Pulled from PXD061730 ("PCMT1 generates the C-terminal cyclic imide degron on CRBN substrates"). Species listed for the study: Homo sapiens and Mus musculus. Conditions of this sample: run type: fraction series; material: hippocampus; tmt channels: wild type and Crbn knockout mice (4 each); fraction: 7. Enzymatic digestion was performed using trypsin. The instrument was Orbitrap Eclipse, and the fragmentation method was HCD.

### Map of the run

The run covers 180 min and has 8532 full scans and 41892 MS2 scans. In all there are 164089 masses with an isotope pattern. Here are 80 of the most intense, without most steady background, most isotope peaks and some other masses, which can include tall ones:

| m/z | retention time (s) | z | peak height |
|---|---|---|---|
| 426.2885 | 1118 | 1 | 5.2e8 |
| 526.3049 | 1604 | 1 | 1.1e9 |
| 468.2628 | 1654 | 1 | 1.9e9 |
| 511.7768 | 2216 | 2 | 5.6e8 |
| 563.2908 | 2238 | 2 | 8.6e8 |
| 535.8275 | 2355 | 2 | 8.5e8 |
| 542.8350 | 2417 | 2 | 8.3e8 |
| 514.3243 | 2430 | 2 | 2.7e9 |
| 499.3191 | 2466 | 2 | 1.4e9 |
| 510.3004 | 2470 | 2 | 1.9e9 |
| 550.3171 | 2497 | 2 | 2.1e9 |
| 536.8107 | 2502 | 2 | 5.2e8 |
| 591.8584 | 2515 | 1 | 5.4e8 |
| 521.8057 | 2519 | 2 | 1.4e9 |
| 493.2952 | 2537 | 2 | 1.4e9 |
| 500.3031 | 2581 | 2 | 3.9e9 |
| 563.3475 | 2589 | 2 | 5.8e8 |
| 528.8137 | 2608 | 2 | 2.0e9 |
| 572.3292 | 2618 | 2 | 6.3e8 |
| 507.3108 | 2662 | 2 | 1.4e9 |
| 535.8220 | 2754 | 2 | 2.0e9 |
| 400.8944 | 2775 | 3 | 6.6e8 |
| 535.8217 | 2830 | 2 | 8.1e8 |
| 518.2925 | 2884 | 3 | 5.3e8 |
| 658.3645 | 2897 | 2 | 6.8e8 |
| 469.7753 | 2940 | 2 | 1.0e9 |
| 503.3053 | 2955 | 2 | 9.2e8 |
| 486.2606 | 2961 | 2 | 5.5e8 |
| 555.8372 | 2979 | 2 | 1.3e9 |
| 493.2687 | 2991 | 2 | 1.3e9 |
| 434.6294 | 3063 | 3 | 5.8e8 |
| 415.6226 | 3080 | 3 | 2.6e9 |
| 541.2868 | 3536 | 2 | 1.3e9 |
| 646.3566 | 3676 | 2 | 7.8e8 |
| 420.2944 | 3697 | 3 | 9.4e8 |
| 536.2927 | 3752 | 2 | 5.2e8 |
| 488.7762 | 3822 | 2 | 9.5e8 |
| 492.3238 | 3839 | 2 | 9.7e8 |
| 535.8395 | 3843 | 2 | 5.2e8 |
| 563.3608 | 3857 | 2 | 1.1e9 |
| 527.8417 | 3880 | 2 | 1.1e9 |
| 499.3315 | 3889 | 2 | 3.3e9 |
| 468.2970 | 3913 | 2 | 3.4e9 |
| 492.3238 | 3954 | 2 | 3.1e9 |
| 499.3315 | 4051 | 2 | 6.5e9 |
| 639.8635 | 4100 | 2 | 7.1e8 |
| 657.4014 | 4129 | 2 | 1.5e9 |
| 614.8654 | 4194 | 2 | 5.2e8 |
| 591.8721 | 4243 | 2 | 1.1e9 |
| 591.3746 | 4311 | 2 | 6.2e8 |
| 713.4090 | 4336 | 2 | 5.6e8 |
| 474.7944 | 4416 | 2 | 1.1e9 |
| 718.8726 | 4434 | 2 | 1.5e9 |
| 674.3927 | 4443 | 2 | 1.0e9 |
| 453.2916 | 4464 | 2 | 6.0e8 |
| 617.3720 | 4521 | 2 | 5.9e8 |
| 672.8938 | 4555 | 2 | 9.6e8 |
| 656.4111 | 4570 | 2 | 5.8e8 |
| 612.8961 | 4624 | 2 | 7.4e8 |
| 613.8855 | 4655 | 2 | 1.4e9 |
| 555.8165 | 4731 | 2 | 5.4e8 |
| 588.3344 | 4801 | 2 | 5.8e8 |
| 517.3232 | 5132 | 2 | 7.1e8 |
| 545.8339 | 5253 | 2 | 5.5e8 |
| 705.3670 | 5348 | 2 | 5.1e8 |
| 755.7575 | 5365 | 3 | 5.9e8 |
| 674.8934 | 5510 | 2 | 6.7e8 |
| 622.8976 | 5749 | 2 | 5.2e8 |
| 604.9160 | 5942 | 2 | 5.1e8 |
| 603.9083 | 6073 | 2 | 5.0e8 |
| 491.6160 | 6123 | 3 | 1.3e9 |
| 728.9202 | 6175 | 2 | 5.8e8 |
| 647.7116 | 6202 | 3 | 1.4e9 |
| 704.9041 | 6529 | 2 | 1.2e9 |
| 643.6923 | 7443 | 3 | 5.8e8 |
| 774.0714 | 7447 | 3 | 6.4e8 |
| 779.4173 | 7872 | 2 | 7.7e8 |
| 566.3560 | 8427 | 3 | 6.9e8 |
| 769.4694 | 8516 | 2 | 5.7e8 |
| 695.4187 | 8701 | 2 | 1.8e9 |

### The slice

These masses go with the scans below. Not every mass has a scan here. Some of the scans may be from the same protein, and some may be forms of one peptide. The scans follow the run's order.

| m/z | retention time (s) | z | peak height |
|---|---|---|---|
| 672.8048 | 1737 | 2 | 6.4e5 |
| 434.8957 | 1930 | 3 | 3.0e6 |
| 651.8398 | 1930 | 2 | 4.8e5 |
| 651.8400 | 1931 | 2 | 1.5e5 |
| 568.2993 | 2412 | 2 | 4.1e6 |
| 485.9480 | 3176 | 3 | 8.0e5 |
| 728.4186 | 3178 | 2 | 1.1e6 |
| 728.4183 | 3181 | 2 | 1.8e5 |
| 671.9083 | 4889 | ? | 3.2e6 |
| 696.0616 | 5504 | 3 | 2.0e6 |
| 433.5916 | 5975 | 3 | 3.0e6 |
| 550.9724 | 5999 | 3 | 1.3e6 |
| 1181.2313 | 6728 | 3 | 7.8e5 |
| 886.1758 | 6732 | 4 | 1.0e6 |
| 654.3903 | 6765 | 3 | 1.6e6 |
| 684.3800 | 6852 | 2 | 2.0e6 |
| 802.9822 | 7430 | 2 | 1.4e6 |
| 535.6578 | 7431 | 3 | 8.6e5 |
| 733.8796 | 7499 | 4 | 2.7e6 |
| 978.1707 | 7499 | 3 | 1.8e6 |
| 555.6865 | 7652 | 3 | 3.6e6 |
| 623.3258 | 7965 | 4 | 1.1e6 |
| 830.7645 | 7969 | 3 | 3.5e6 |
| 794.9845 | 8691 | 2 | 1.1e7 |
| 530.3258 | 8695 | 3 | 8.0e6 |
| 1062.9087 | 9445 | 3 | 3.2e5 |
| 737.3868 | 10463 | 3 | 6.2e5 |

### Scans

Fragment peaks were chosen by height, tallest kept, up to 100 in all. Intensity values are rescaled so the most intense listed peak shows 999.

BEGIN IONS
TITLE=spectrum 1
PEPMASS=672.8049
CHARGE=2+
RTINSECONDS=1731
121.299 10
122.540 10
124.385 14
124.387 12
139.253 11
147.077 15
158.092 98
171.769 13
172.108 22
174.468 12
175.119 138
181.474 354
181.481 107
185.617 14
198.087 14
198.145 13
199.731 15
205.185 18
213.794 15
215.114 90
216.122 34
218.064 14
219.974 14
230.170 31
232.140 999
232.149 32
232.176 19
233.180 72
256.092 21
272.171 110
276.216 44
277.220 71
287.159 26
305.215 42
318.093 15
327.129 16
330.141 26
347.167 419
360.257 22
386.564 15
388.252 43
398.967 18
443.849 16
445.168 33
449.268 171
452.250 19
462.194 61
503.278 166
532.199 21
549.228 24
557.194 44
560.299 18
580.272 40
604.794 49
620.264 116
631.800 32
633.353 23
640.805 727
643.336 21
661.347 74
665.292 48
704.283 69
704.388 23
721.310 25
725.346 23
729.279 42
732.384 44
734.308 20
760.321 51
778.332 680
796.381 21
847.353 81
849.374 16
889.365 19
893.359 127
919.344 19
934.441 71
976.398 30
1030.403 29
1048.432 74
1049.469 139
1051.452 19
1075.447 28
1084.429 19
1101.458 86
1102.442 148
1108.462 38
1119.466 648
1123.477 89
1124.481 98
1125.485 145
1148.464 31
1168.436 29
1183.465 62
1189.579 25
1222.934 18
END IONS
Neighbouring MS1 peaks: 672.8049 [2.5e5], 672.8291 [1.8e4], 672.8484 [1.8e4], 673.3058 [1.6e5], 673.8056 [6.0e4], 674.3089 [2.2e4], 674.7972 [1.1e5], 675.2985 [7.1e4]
Peak annotations: 158.092: y1-NH3, 175.119: y1, 215.114: y2-NH3, 232.140: y2, 305.215: whole tag, 318.093: int(SDD), 330.141: y3-NH3, 347.167: y3, 445.168: y4-NH3, 452.250: b1, 462.194: y4, 503.278: b2-CH4SO, 532.199: y5-NH3, 549.228: y5, 560.299: b3-CH4SO, 620.264: y6, 640.805: prec-CH4SO++, 661.347: b4-CH4SO, 704.283: y7-NH3, 721.310: y7, 725.346: b4, 732.384: b5-CH4SO, 760.321: y8-H2O, 778.332: y8, 796.381: b5, 893.359: y9, 934.441: b7-CH4SO, 1049.469: b8-CH4SO
Proposed peptide: [TMTpro]-M[Oxidation]DGTASDDGR
Certainty: 0.99
Source protein: CLIP-associating protein 2 (Clasp2, Q8BRT1)

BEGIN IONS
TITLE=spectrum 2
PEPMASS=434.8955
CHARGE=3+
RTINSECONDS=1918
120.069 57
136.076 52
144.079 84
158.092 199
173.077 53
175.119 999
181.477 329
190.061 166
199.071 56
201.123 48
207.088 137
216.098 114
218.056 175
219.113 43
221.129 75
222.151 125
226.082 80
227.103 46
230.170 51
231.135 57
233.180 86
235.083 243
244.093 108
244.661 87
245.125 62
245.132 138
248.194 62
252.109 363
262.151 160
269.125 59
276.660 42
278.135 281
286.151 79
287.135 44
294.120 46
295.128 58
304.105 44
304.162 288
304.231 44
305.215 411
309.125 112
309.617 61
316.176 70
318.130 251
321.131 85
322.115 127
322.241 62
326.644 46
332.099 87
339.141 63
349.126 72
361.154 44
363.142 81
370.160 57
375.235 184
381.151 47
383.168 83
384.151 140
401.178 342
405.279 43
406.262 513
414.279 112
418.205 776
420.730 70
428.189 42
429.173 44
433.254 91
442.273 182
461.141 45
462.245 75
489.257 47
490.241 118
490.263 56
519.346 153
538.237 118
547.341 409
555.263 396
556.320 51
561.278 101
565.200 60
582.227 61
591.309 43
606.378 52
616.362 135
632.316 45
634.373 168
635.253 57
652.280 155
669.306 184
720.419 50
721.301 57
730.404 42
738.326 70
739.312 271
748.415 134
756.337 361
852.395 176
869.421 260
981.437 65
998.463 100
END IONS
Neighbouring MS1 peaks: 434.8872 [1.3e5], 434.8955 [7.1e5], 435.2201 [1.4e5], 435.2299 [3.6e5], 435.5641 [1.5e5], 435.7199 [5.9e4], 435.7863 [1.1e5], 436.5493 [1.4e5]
Peak annotations: 158.092: y1-NH3, 175.119: y1, 201.123: int(LS), 216.098: int(NE-CO), 226.082: int(NE-H2O), 244.093: int(NE), 252.109: int(NH), 278.135: y4++, 286.151: y2-H2O, 287.135: y2-NH3, 304.162: y2, 305.215: whole tag, 321.131: int(SNH-H2O), 326.644: y5-NH3++, 339.141: int(SNH), 363.142: int(HNE-H2O), 370.160: y6-NH3++, 381.151: int(HNE), 401.178: y3-NH3, 406.262: a1, 418.205: y3, 519.346: a2, 538.237: y4-NH3, 547.341: b2, 555.263: y4, 606.378: a3, 616.362: b3-H2O, 634.373: b3, 652.280: y5-NH3, 669.306: y5, 720.419: a4, 730.404: b4-H2O, 738.326: y6-H2O, 739.312: y6-NH3, 748.415: b4, 756.337: y6, 852.395: y7-NH3, 869.421: y7
Proposed peptide: [TMTpro]-ELSNHNER
Certainty: 0.99
Source protein: CLIP-associating protein 2 (Clasp2, Q8BRT1) (or a close relative)

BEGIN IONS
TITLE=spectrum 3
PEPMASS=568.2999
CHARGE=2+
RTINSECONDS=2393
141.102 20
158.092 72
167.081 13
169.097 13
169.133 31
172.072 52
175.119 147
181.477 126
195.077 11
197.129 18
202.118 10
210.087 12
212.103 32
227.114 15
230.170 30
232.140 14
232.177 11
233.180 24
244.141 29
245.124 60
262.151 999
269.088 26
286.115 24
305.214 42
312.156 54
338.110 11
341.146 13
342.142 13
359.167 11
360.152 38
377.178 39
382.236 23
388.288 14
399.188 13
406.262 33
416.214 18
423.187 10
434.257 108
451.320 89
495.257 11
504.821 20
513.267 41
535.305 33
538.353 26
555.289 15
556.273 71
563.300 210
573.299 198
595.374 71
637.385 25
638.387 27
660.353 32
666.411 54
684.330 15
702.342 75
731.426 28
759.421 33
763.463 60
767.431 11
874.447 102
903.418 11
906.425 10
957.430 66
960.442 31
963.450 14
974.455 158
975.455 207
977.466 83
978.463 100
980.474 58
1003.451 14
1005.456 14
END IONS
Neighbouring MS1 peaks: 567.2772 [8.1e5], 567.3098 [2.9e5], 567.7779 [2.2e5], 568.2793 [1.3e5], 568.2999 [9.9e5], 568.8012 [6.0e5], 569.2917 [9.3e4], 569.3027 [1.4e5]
Peak annotations: 158.092: y1-NH3, 169.133: int(PV-CO), 175.119: y1, 197.129: int(PV), 244.141: y2-H2O, 245.124: y2-NH3, 262.151: y2, 305.214: whole tag, 312.156: int(PVD), 359.167: y3-H2O, 360.152: y3-NH3, 377.178: y3, 399.188: int(PVDS), 406.262: a1, 434.257: b1, 535.305: a2, 555.289: y5-H2O, 556.273: y5-NH3, 563.300: b2, 573.299: y5, 660.353: b3, 684.330: y6-H2O, 702.342: y6, 731.426: a4, 759.421: b4, 874.447: b5
Proposed peptide: [TMTpro]-EEPVDSR
Certainty: 0.99
Source protein: Methyl-CpG-binding protein 2 (Mecp2, Q9Z2D6)

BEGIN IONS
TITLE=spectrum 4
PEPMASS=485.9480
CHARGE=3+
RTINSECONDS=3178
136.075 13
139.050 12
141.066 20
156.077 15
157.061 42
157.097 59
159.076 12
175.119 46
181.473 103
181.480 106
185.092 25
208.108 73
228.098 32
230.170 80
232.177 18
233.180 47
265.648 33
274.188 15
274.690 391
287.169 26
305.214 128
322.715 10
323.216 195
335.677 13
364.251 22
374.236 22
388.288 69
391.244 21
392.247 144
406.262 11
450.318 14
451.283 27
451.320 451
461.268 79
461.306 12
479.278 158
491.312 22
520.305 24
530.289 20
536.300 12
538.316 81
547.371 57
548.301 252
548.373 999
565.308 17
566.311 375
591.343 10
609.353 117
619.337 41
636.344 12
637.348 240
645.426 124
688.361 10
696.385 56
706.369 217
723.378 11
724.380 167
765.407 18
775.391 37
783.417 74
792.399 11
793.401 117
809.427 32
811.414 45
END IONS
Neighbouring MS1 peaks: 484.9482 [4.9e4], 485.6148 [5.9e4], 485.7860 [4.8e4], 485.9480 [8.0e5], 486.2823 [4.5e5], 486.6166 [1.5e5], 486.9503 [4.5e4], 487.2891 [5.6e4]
Peak annotations: 141.066: int(SA-H2O), 157.097: int(SP-CO), 159.076: int(SA), 185.092: int(SP), 274.690: y2++, 305.214: whole tag, 323.216: y3++, 364.251: a1, 392.247: b1, 451.283: a2, 451.320: y1, 461.268: b2-H2O, 479.278: b2, 538.316: a3, 548.301: b3-H2O, 548.373: y2, 566.311: b3, 609.353: a4, 619.337: b4-H2O, 637.348: b4, 645.426: y3, 696.385: a5, 706.369: b5-H2O, 724.380: b5, 783.417: a6, 793.401: b6-H2O, 811.414: b6
Proposed peptide: [TMTpro]-SSSASSPPK[TMTpro]
Certainty: 0.99
Source protein: Methyl-CpG-binding protein 2 (Mecp2, Q9Z2D6)

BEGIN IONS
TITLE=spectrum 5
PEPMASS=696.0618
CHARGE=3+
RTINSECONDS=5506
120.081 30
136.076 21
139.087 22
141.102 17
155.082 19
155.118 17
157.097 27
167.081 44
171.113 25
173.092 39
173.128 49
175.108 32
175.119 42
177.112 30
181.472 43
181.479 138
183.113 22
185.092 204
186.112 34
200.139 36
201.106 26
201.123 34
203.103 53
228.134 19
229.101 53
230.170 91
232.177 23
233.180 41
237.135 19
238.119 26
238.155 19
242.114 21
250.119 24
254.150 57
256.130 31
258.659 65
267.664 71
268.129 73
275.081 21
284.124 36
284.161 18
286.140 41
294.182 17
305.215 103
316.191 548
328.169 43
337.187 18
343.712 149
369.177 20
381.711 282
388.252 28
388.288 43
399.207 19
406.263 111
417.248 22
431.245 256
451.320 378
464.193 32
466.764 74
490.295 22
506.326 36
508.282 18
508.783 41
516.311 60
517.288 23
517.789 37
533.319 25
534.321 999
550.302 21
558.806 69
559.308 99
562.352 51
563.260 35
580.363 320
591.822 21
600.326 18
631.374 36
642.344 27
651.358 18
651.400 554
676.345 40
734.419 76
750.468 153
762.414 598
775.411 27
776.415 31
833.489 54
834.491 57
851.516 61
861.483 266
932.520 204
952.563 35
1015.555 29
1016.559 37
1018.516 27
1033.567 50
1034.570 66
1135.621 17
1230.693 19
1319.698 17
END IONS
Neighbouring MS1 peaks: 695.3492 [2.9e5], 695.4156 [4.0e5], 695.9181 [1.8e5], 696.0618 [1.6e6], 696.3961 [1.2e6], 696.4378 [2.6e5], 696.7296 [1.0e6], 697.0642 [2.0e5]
Peak annotations: 155.082: int(AT-H2O), 171.113: int(VA), 173.092: int(AT), 173.128: int(TV-CO), 175.108: int(TT-CO), 183.113: int(TV-H2O), 185.092: int(TT-H2O), 201.106: int(PM-CO), 201.123: int(TV), 203.103: int(TT), 229.101: int(PM), 305.215: whole tag, 328.169: int(PMV), 399.207: int(PMVA), 406.263: b1, 451.320: y1, 506.326: a2, 516.311: b2-H2O, 534.321: b2, 562.352: y2-H2O, 580.363: y2, 631.374: b3, 651.400: y3, 734.419: a4, 750.468: y4, 762.414: b4, 833.489: a5, 834.491: y5-NH3, 851.516: y5, 861.483: b5, 932.520: b6, 952.563: y6, 1015.555: b7-H2O, 1016.559: b7-H2O isotope, 1033.567: b7
Proposed peptide: [TMTpro]-TQPMVATTTTVAEK[TMTpro]
Certainty: 0.99
Source protein: Methyl-CpG-binding protein 2 (Mecp2, Q9Z2D6)

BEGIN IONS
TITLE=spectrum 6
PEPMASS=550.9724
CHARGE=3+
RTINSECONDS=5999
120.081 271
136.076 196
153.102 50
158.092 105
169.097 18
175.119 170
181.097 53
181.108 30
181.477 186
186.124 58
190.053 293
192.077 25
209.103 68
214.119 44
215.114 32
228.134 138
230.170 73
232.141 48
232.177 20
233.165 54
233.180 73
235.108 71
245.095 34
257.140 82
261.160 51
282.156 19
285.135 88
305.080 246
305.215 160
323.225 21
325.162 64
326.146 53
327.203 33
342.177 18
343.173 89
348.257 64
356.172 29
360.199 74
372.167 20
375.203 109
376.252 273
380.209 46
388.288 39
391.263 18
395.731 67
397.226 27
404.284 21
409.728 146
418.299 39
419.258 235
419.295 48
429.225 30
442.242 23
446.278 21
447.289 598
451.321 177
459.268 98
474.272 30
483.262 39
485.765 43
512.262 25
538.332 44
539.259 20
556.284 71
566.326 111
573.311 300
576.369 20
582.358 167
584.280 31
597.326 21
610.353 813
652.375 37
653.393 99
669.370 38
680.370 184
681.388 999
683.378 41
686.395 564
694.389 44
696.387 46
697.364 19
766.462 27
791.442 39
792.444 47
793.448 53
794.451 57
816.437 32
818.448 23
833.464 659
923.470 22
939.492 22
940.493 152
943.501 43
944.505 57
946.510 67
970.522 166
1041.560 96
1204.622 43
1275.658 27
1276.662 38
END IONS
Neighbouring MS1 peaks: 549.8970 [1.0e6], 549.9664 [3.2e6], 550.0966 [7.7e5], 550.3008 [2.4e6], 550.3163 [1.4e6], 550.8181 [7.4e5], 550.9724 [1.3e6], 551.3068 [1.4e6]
Peak annotations: 120.081: immonium F, 136.076: immonium Y, 158.092: y1-NH3, 175.119: y1, 181.108: int(AH-CO), 186.124: int(NV-CO), 209.103: int(AH), 214.119: int(NV), 215.114: y2-NH3, 228.134: int(LN), 232.141: y2, 233.165: int(FL-CO), 235.108: int(AY), 257.140: int(HF-CO), 261.160: int(FL), 285.135: int(HF), 305.215: whole tag, 327.203: int(LNV), 342.177: int(NVQ), 343.173: y3-NH3, 348.257: a1, 356.172: int(AHF), 360.199: y3, 372.167: int(YAH), 375.203: int(FLN), 376.252: b1, 409.728: b5++, 419.295: a2, 442.242: y4-NH3, 447.289: b2, 459.268: y4, 474.272: int(FLNV), 483.262: b6++, 485.765: y8++, 512.262: int(HFLN), 556.284: y5-NH3, 573.311: y5, 582.358: a3, 610.353: b3, 653.393: a4, 669.370: y6-NH3, 681.388: b4, 686.395: y6, 816.437: y7-NH3, 818.448: b5, 833.464: y7, 970.522: y8, 1041.560: y9, 1204.622: y10, 1275.658: y11, 1276.662: y11 isotope
Proposed peptide: [TMTpro]-AAYAHFLNVQGR
Certainty: 0.99
Source protein: Iron-sulfur cluster assembly factor IBA57, mitochondrial (Iba57, Q8CAK1)

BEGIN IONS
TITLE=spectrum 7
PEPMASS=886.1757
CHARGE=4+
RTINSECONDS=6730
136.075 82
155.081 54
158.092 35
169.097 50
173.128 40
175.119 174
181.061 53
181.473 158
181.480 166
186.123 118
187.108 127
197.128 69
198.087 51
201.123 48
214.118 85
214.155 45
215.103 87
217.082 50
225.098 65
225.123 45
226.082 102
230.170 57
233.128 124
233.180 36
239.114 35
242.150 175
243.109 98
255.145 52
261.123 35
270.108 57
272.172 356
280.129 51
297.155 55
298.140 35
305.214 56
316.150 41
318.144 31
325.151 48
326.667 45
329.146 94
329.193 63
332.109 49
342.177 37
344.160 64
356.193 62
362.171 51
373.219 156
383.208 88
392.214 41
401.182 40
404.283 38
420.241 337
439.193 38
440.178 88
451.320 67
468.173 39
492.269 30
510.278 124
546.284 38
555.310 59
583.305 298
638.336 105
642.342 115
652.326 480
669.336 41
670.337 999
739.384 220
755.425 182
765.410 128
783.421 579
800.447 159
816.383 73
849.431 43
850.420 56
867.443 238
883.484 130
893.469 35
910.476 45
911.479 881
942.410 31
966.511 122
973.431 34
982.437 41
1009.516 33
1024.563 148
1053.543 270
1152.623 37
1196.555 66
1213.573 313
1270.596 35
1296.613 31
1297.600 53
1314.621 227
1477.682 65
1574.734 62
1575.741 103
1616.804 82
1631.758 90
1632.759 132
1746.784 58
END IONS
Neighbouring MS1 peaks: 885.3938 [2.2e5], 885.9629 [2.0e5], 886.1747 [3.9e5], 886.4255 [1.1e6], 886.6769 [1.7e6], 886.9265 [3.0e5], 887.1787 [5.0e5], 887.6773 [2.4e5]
Peak annotations: 136.075: immonium Y, 155.081: int(GP), 158.092: y1-NH3, 169.097: int(SV-H2O), 173.128: int(SL-CO), 175.119: y1, 186.123: int(NV-CO), 187.108: int(SV), 201.123: int(SL), 214.118: int(NV), 214.155: int(LQ-CO), 215.103: int(VD), 217.082: int(TD), 233.128: int(PY-CO), 239.114: int(HT), 242.150: int(LQ), 243.109: int(QN), 255.145: y2-NH3, 261.123: int(PY), 270.108: int(DGP), 272.172: y2, 298.140: int(DVT-H2O), 305.214: whole tag, 316.150: int(DVT), 318.144: int(GPY), 329.146: int(NVD), 332.109: int(TDD), 342.177: int(QNV), 344.160: int(PYT-H2O), 356.193: y3-NH3, 362.171: int(PYT), 373.219: y3, 420.241: b1, 492.269: y4-H2O, 510.278: y4, 555.310: a2, 583.305: b2, 638.336: y5, 642.342: a3, 652.326: b3-H2O, 670.337: b3, 739.384: y6, 755.425: a4, 765.410: b4-H2O, 783.421: b4, 816.383: y14++, 849.431: y7-H2O, 850.420: y7-NH3, 867.443: y7, 883.484: a5, 893.469: b5-H2O, 911.479: b5, 966.511: y8, 1024.563: b6, 1053.543: y9, 1152.623: b7, 1196.555: y10-NH3, 1213.573: y10, 1296.613: y11-H2O, 1297.600: y11-NH3, 1314.621: y11, 1477.682: y12, 1574.734: y13, 1575.741: y13 isotope, 1631.758: y14, 1632.759: y14 isotope, 1746.784: y15
Proposed peptide: [TMTpro]-DYSLQIQNVDVTDDGPYTC[Carbamidomethyl]SVQTQHTPR
Certainty: 0.99
Source protein: Neuronal growth regulator 1 (Negr1, Q80Z24)

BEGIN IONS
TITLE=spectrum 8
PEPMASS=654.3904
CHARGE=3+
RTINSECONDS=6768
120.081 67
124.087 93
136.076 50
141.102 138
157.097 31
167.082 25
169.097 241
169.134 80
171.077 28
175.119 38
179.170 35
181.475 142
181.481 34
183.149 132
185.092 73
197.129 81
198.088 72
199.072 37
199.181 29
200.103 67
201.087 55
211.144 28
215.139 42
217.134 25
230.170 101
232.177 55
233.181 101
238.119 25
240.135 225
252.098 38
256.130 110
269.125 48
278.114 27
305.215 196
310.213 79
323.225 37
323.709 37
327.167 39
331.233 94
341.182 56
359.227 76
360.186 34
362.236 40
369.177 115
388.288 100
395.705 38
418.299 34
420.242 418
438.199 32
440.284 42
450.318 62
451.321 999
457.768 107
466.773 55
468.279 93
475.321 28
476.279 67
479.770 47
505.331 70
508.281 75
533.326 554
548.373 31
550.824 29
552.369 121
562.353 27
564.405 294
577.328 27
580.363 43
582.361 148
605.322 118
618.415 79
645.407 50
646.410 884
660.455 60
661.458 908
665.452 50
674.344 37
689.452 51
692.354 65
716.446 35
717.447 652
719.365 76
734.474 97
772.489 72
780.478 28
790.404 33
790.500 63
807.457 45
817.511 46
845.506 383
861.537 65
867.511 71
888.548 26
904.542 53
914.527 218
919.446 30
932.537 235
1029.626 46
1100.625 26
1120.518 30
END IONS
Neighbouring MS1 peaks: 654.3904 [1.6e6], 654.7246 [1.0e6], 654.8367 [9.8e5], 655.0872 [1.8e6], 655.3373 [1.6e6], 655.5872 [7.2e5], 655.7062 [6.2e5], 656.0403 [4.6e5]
Peak annotations: 141.102: int(PA-CO), 157.097: int(SP-CO), 167.082: int(SP-H2O), 169.097: int(PA), 183.149: int(PL-CO), 185.092: int(SP), 200.103: int(AQ), 201.087: int(AE), 211.144: int(PL), 238.119: int(SPA-H2O), 240.135: int(PAA), 256.130: int(SPA), 305.215: whole tag, 327.167: int(SPAA), 331.233: y3++, 369.177: int(PAAE), 420.242: b1, 451.321: y1, 505.331: a2, 533.326: b2, 564.405: y2, 618.415: a3, 646.410: b3, 661.458: y3, 689.452: a4, 717.447: b4, 772.489: y4-H2O, 790.500: y4, 817.511: a5, 845.506: b5, 861.537: y5, 904.542: a6, 914.527: b6-H2O, 932.537: b6, 1029.626: y7, 1100.625: b8
Proposed peptide: [TMTpro]-DILAQSPAAEPLK[TMTpro]
Certainty: 0.99
Source protein: Laminin subunit beta-1 (Lamb1, P02469)

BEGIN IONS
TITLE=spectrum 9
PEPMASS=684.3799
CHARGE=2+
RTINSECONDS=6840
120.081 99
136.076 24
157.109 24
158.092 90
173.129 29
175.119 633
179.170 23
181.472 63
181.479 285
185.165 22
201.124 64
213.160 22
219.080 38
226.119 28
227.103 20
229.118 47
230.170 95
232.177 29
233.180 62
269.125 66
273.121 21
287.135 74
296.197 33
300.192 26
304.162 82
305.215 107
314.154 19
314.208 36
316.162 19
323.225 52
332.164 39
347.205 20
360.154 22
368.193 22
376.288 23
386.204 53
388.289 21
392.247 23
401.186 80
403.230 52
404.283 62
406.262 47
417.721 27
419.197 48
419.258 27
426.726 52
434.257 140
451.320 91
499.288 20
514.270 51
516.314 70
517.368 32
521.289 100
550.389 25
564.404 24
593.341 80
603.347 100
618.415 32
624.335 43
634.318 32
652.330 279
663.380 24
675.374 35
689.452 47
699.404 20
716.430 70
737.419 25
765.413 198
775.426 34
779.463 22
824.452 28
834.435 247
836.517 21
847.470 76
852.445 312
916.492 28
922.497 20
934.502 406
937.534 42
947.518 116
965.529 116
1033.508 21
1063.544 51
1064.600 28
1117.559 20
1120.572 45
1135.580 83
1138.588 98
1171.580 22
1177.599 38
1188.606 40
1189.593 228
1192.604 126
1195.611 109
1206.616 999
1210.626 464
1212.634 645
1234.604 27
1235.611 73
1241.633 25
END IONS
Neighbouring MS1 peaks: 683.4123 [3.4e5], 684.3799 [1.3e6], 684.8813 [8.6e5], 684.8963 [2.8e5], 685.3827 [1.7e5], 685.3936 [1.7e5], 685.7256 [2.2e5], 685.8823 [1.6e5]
Peak annotations: 157.109: y1-H2O, 158.092: y1-NH3, 175.119: y1, 287.135: y2-NH3, 296.197: int(LSL-H2O), 300.192: int(SLV), 304.162: y2, 305.215: whole tag, 314.154: int(SML-H2O), 314.208: int(LSL), 332.164: int(SML), 386.204: y3-NH3, 403.230: y3, 406.262: a1, 419.197: int(SMLS), 434.257: b1, 499.288: y4-NH3, 516.314: y4, 521.289: b2, 603.347: y5, 624.335: a3, 634.318: b3-H2O, 652.330: b3, 675.374: prec-H2O++, 699.404: y6-NH3, 716.430: y6, 737.419: a4, 765.413: b4, 824.452: a5, 834.435: b5-H2O, 847.470: y7, 852.445: b5, 916.492: y8-H2O, 934.502: y8, 937.534: a6, 947.518: b6-H2O, 965.529: b6, 1064.600: b7
Proposed peptide: [TMTpro]-ESMLSLVER
Certainty: 0.99
Source protein: GTP-binding protein Rit2 (Rit2, P70425)

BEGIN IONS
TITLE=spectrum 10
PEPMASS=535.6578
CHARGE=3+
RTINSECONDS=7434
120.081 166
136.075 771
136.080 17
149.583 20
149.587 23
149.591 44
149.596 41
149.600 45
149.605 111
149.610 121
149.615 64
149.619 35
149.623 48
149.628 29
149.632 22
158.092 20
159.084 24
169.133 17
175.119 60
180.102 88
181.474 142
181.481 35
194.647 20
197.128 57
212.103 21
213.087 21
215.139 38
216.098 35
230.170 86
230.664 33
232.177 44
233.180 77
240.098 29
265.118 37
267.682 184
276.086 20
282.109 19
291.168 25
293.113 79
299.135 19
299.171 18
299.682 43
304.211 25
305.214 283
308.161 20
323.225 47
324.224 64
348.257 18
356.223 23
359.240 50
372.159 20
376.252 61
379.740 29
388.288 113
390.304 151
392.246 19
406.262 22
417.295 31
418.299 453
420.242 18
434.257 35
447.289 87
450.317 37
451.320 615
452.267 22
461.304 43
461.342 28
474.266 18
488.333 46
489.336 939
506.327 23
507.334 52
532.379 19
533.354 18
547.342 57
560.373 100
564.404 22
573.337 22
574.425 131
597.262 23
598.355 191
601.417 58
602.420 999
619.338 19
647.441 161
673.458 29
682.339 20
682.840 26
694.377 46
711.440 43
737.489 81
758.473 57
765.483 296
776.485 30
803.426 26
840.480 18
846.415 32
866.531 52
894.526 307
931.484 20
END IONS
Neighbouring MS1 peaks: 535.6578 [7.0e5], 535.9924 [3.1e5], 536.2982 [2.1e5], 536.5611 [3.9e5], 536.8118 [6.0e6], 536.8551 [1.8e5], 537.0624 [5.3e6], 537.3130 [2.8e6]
Peak annotations: 136.075: immonium Y, 265.118: int(YE-CO), 267.682: y2-CH4SO++, 291.168: y2-NH3++, 293.113: int(YE), 299.682: y2++, 305.214: whole tag, 324.224: y3-CH4SO++, 356.223: y3++, 390.304: a1, 418.299: b1, 451.320: y1, 461.342: a2, 489.336: b2, 574.425: a3, 598.355: y2, 602.420: b3, 647.441: y3-CH4SO, 711.440: y3, 737.489: a4, 765.483: b4, 776.485: y4-CH4SO, 840.480: y4, 866.531: a5, 894.526: b5
Proposed peptide: [TMTpro]-IALYELM[Oxidation]K[TMTpro]
Certainty: 0.99
Source protein: CLIP-associating protein 2 (Clasp2, Q8BRT1)

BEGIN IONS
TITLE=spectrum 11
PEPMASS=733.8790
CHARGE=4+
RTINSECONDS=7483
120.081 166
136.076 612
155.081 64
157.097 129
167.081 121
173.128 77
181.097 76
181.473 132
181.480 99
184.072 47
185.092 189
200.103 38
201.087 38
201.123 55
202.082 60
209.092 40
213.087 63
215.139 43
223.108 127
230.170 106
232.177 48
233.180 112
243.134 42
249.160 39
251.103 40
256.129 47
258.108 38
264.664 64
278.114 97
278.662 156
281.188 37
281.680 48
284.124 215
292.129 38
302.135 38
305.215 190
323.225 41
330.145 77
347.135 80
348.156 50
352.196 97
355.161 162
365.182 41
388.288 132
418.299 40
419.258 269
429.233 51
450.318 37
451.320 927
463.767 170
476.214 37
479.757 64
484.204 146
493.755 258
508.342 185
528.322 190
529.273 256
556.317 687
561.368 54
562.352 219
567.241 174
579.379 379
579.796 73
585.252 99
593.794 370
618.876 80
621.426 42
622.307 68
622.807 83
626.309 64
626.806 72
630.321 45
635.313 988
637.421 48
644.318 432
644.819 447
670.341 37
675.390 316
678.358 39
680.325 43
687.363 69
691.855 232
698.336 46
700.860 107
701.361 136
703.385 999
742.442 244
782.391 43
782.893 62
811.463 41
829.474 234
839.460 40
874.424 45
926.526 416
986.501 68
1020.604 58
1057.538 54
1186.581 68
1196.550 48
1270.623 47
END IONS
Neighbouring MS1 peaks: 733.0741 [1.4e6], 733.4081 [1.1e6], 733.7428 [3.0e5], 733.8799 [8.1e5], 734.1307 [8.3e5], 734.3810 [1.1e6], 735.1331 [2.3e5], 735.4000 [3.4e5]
Peak annotations: 120.081: immonium F, 136.076: immonium Y, 155.081: int(PG), 157.097: int(PS-CO), 167.081: int(PS-H2O), 173.128: int(SL-CO), 184.072: int(NS-H2O), 185.092: int(PS), 201.087: int(EA), 201.123: int(SL), 202.082: int(NS), 215.139: int(TL), 223.108: int(SY-CO), 243.134: int(LE), 251.103: int(SY), 258.108: int(GEA), 278.114: int(YN), 278.662: b2++, 281.680: y2-NH3++, 284.124: int(PGE), 292.129: int(YQ), 302.135: int(AET), 305.215: whole tag, 330.145: int(PSY-H2O), 348.156: int(PSY), 352.196: b3++, 355.161: int(PGEA), 419.258: b1, 429.233: b5++, 451.320: y1, 463.767: y5++, 476.214: int(PSYQ), 484.204: int(PGEAE), 493.755: b6++, 528.322: a2, 529.273: b7++, 556.317: b2, 561.368: y2-H2O, 562.352: y2-NH3, 579.379: y2, 585.252: int(PGEAET), 593.794: b8++, 635.313: b9-H2O++, 644.318: b9++, 644.819: b9++ isotope, 675.390: a3, 691.855: b10-H2O++, 700.860: b10++, 701.361: b10++ isotope, 703.385: b3, 742.442: y3, 782.391: b11++, 782.893: b11++ isotope, 811.463: y4-H2O, 829.474: y4, 874.424: b13-NH3++, 926.526: y5, 986.501: b6, 1057.538: b7, 1186.581: b8
Proposed peptide: [TMTpro]-NHFPGEAETLYNSLEPSYQK[TMTpro]
Certainty: 0.99
Source protein: CLIP-associating protein 2 (Clasp2, Q8BRT1)

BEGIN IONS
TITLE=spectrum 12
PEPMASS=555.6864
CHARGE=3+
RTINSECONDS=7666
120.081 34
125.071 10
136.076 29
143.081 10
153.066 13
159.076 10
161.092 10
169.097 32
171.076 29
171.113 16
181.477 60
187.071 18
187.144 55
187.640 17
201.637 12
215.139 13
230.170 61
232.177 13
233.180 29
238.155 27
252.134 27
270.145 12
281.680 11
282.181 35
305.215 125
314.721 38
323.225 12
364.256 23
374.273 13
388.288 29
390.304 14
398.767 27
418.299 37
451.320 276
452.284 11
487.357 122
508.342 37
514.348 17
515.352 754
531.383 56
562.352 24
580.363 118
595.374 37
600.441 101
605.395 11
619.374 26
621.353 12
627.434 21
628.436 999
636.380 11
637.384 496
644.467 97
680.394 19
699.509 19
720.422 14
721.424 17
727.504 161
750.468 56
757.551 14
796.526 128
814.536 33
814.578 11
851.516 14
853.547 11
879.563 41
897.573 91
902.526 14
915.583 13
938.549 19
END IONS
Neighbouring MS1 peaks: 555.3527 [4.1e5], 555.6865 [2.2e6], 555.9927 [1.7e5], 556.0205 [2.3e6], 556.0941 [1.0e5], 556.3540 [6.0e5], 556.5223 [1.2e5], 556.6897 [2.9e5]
Peak annotations: 159.076: int(GE-CO), 171.113: int(LG), 187.071: int(GE), 187.144: int(TL-CO), 215.139: int(TL), 281.680: y2-H2O++, 305.215: whole tag, 374.273: a1, 451.320: y1, 487.357: a2, 515.352: b2, 562.352: y2-H2O, 580.363: y2, 600.441: a3, 619.374: y3-H2O, 628.436: b3, 637.384: y3, 699.509: a4, 727.504: b4, 750.468: y4, 796.526: b5-H2O, 814.536: b5, 851.516: y5, 897.573: b6-H2O, 915.583: b6, 938.549: y6
Proposed peptide: [TMTpro]-PLLVSTLGEK[TMTpro]
Certainty: 0.99
Source protein: Methyl-CpG-binding protein 2 (Mecp2, Q9Z2D6)

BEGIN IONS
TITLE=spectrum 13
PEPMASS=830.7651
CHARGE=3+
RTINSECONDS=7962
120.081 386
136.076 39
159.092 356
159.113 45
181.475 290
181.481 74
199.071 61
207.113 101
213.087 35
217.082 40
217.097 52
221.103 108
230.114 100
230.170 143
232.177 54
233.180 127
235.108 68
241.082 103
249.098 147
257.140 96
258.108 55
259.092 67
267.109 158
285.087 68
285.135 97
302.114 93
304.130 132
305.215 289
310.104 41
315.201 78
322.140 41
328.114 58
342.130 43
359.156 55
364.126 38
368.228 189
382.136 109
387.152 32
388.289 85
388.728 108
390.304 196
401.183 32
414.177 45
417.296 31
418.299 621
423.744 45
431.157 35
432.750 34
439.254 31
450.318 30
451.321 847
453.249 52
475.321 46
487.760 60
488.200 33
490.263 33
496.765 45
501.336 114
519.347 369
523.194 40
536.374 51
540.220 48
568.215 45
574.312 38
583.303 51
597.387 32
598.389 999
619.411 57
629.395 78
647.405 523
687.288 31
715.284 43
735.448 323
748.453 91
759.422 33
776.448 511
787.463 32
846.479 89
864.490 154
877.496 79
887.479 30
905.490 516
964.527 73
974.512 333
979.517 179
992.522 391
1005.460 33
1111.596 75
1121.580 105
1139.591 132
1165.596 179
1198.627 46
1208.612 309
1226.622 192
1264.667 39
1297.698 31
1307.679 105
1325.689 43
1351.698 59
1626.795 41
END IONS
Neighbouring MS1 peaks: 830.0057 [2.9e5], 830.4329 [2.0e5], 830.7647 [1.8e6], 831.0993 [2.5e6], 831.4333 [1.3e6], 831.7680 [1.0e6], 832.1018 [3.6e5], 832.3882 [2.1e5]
Peak annotations: 120.081: immonium F, 159.092: immonium W, 199.071: int(ES-H2O), 207.113: int(SF-CO), 217.082: int(ES), 217.097: int(SF-H2O), 230.114: int(TQ), 235.108: int(SF), 241.082: int(EE-H2O), 249.098: int(EH-H2O), 257.140: int(HF-CO), 258.108: int(QE), 259.092: int(EE), 267.109: int(EH), 285.135: int(HF), 302.114: int(WD), 304.130: int(SFS-H2O), 305.215: whole tag, 322.140: int(SFS), 359.156: int(TQE), 364.126: int(DEH-H2O), 368.228: y3++, 382.136: int(DEH), 387.152: int(QEE), 390.304: a1, 401.183: int(VWD), 414.177: int(EHF), 418.299: b1, 423.744: y4-H2O++, 431.157: int(WDE), 432.750: y4++, 451.321: y1, 488.200: int(TQEE), 490.263: y5++, 501.336: b2-H2O, 519.347: b2, 568.215: int(WDEH), 583.303: y6++, 598.389: y2, 619.411: a3, 629.395: b3-H2O, 647.405: b3, 735.448: y3, 748.453: a4, 759.422: b4-NH3, 776.448: b4, 846.479: y4-H2O, 864.490: y4, 877.496: a5, 887.479: b5-H2O, 905.490: b5, 964.527: a6, 974.512: b6-H2O, 979.517: y5, 992.522: b6, 1111.596: a7, 1121.580: b7-H2O, 1139.591: b7, 1165.596: y6, 1198.627: a8, 1208.612: b8-H2O, 1226.622: b8, 1264.667: y7, 1297.698: a9, 1307.679: b9-H2O, 1325.689: b9, 1351.698: y8, 1626.795: b11
Proposed peptide: [TMTpro]-LTQEESFSVWDEHFK[TMTpro]
Certainty: 0.99
Source protein: CLIP-associating protein 2 (Clasp2, Q8BRT1)

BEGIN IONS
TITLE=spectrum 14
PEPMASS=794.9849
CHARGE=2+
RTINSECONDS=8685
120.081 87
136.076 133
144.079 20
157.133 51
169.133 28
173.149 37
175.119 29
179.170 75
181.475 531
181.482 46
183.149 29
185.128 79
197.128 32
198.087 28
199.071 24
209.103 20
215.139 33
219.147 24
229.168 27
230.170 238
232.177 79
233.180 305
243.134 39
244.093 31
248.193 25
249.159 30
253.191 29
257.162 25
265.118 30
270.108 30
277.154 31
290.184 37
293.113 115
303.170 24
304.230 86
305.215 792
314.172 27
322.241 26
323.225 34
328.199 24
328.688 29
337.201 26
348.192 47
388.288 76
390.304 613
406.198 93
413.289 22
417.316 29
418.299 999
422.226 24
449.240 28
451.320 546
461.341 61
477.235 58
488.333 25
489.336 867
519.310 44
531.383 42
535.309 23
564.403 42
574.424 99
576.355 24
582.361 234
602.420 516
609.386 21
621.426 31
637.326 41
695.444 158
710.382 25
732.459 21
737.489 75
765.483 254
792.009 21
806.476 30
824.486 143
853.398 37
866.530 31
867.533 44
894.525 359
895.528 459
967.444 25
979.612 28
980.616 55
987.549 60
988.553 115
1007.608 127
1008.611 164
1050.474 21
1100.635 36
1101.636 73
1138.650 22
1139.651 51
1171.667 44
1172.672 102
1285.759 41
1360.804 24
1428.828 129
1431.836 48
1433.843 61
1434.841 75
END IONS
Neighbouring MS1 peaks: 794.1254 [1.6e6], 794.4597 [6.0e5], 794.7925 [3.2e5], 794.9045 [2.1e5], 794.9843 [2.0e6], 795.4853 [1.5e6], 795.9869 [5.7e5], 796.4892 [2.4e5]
Relative to scan 10, the neutral mass is about 16.00 Da lighter. Shared peaks include scan 10's b1, b2, b3, b4, b5 and y1. Shifted by that mass: scan 10's y2 to 582.361, y3 to 695.444, y4 to 824.486.
Peak annotations: 136.076: immonium Y, 157.133: int(AL-CO), 185.128: int(AL), 215.139: int(EL-CO), 243.134: int(EL), 249.159: int(LY-CO), 265.118: int(YE-CO), 277.154: int(LY), 293.113: int(YE), 305.215: whole tag, 348.192: int(ALY), 390.304: a1, 406.198: int(LYE), 418.299: b1, 451.320: y1, 461.341: a2, 477.235: int(ALYE), 489.336: b2, 574.424: a3, 582.361: y2, 602.420: b3, 695.444: y3, 737.489: a4, 765.483: b4, 806.476: y4-H2O, 824.486: y4, 866.530: a5, 894.525: b5, 979.612: a6, 987.549: y5, 1007.608: b6, 1100.635: y6, 1138.650: b7, 1171.667: y7
Proposed peptide: [TMTpro]-IALYELMK[TMTpro]
Certainty: 0.99
Source protein: CLIP-associating protein 2 (Clasp2, Q8BRT1)

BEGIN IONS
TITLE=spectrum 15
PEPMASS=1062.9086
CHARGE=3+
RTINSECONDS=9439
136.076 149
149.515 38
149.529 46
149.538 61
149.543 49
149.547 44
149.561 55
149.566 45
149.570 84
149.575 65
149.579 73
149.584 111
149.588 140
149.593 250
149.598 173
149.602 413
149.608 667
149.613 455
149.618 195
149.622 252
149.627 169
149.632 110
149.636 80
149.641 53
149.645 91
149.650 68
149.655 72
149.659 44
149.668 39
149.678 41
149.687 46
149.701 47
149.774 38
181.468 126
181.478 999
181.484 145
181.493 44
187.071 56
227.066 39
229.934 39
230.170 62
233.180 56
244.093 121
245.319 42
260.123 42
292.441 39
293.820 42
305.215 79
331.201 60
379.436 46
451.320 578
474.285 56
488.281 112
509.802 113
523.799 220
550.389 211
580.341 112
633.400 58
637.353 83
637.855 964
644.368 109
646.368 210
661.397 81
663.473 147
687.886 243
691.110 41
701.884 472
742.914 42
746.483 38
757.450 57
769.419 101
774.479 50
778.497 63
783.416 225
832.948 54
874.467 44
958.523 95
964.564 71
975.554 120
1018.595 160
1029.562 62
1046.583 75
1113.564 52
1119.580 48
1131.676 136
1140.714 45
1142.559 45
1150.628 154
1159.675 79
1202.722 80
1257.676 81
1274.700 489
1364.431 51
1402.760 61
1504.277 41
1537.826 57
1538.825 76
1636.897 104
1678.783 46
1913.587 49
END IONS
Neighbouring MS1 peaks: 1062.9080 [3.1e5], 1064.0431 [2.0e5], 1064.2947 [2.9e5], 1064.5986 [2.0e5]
Peak annotations: 136.076: immonium Y, 244.093: int(GEG), 260.123: int(TGT), 305.215: whole tag, 331.201: b3++, 451.320: y1, 488.281: b6++, 523.799: b7++, 550.389: y2, 580.341: b8++, 633.400: a3, 637.855: b9++, 644.368: b3-NH3, 661.397: b3, 663.473: y3, 701.884: b10++, 746.483: a4, 757.450: b4-NH3, 774.479: b4, 778.497: y4, 783.416: b11++, 832.948: b12++, 874.467: b13-H2O++, 958.523: b6-NH3, 964.564: y6, 975.554: b6, 1018.595: a7, 1029.562: b7-NH3, 1046.583: b7, 1131.676: a8, 1150.628: y8, 1159.675: b8, 1257.676: b9-NH3, 1274.700: b9, 1402.760: b10
Proposed peptide: [TMTpro]-RAEISNAIDQYVTGTIGEGEDLVK[TMTpro]
Certainty: 0.99
Source protein: Bifunctional purine biosynthesis protein ATIC (Atic, Q9CWJ9)

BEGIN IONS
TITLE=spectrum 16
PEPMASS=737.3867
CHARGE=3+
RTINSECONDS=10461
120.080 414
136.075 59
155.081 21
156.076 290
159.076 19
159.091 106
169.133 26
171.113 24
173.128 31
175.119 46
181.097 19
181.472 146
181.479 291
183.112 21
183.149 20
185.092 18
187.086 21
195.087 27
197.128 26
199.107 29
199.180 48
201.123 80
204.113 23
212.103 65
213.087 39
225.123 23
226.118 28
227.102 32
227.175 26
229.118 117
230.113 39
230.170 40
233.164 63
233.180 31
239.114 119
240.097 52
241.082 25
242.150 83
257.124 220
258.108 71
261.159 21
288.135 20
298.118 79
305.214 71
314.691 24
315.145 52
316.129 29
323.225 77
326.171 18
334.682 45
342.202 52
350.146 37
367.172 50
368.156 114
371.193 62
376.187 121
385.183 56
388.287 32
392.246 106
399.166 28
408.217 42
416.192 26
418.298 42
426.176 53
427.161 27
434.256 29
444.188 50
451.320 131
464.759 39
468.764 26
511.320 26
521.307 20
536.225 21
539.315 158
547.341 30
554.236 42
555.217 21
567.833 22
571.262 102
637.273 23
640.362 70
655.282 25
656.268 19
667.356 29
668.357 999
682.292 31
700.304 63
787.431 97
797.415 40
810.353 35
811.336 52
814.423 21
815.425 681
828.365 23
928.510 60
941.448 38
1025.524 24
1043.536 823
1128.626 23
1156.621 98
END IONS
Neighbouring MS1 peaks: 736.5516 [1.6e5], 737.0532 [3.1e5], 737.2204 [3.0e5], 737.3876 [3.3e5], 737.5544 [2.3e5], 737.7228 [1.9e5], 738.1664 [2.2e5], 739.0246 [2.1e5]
Peak annotations: 120.080: immonium F, 156.076: y1, 159.091: immonium W, 199.180: int(LL-CO), 201.123: int(LD-CO), 212.103: int(QT-H2O), 227.175: int(LL), 229.118: int(LD), 230.113: int(QT), 233.164: int(FL-CO), 239.114: y2-H2O, 240.097: int(QE-H2O), 242.150: int(LQ), 257.124: y2, 258.108: int(QE), 261.159: int(FL), 288.135: int(EW-CO), 298.118: int(EW-H2O), 305.214: whole tag, 315.145: int(WQ), 316.129: int(EW), 342.202: int(LDL), 367.172: y3-H2O, 368.156: y3-NH3, 371.193: int(LQE), 376.187: int(FLD), 385.183: y3, 392.246: b1, 416.192: int(WQT), 426.176: int(QEW-H2O), 444.188: int(QEW), 511.320: a2, 521.307: b2-H2O, 539.315: b2, 554.236: y4-NH3, 571.262: y4, 640.362: a3, 668.357: b3, 682.292: y5-H2O, 700.304: y5, 787.431: a4, 797.415: b4-H2O, 810.353: y6-H2O, 811.336: y6-NH3, 815.425: b4, 828.365: y6, 928.510: b5, 941.448: y7, 1025.524: b6-H2O, 1043.536: b6, 1128.626: a7, 1156.621: b7
Proposed peptide: [TMTpro]-SFEFLDLLLQEWQTH
Certainty: 0.99
Source protein: CLIP-associating protein 2 (Clasp2, Q8BRT1)

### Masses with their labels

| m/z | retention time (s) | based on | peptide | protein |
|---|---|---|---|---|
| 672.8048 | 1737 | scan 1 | [TMTpro]-M[Oxidation]DGTASDDGR | Clasp2 |
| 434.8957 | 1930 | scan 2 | [TMTpro]-ELSNHNER | Clasp2 (or a close relative) |
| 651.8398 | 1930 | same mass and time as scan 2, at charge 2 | [TMTpro]-ELSNHNER | Clasp2 (or a close relative) |
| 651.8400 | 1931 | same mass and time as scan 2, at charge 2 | [TMTpro]-ELSNHNER | Clasp2 (or a close relative) |
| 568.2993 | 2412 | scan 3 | [TMTpro]-EEPVDSR | Mecp2 |
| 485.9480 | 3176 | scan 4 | [TMTpro]-SSSASSPPK[TMTpro] | Mecp2 |
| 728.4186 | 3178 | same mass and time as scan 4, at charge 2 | [TMTpro]-SSSASSPPK[TMTpro] | Mecp2 |
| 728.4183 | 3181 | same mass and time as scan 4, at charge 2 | [TMTpro]-SSSASSPPK[TMTpro] | Mecp2 |
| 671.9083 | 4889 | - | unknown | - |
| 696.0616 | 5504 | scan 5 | [TMTpro]-TQPMVATTTTVAEK[TMTpro] | Mecp2 |
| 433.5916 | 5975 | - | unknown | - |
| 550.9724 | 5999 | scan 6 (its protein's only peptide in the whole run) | [TMTpro]-AAYAHFLNVQGR | Iba57 (rests on one peptide) |
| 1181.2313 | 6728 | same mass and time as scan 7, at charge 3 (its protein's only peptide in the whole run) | [TMTpro]-DYSLQIQNVDVTDDGPYTC[Carbamidomethyl]SVQTQHTPR | Negr1 (rests on one peptide) |
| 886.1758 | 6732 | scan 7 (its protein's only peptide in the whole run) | [TMTpro]-DYSLQIQNVDVTDDGPYTC[Carbamidomethyl]SVQTQHTPR | Negr1 (rests on one peptide) |
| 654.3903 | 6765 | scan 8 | [TMTpro]-DILAQSPAAEPLK[TMTpro] | Lamb1 |
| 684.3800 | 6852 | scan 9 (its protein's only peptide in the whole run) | [TMTpro]-ESMLSLVER | Rit2 (rests on one peptide) |
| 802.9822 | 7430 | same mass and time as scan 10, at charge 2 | [TMTpro]-IALYELM[Oxidation]K[TMTpro] | Clasp2 |
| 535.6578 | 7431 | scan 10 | [TMTpro]-IALYELM[Oxidation]K[TMTpro] | Clasp2 |
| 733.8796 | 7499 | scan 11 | [TMTpro]-NHFPGEAETLYNSLEPSYQK[TMTpro] | Clasp2 |
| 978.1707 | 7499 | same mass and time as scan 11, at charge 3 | [TMTpro]-NHFPGEAETLYNSLEPSYQK[TMTpro] | Clasp2 |
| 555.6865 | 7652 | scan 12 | [TMTpro]-PLLVSTLGEK[TMTpro] | Mecp2 |
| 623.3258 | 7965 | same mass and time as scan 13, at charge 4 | [TMTpro]-LTQEESFSVWDEHFK[TMTpro] | Clasp2 |
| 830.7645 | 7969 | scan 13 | [TMTpro]-LTQEESFSVWDEHFK[TMTpro] | Clasp2 |
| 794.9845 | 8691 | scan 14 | [TMTpro]-IALYELMK[TMTpro] | Clasp2 |
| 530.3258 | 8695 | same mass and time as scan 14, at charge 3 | [TMTpro]-IALYELMK[TMTpro] | Clasp2 |
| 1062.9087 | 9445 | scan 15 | [TMTpro]-RAEISNAIDQYVTGTIGEGEDLVK[TMTpro] | Atic |
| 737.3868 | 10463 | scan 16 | [TMTpro]-SFEFLDLLLQEWQTH | Clasp2 |

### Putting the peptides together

- Scans 1, 2, 10, 11, 13, 14 and 16: 6 peptides of CLIP-associating protein 2 (Clasp2, Q8BRT1). These scans cover residues 238-252, 289-308, 421-430, 1058-1065 and 1071-1093 of its 1286 residues. 1 of the peptides could also come from a close relative.
- Scans 3, 4, 5 and 12: 4 peptides of Methyl-CpG-binding protein 2 (Mecp2, Q9Z2D6). These scans cover residues 322-331, 355-363, 434-447 and 470-476 of its 484 residues.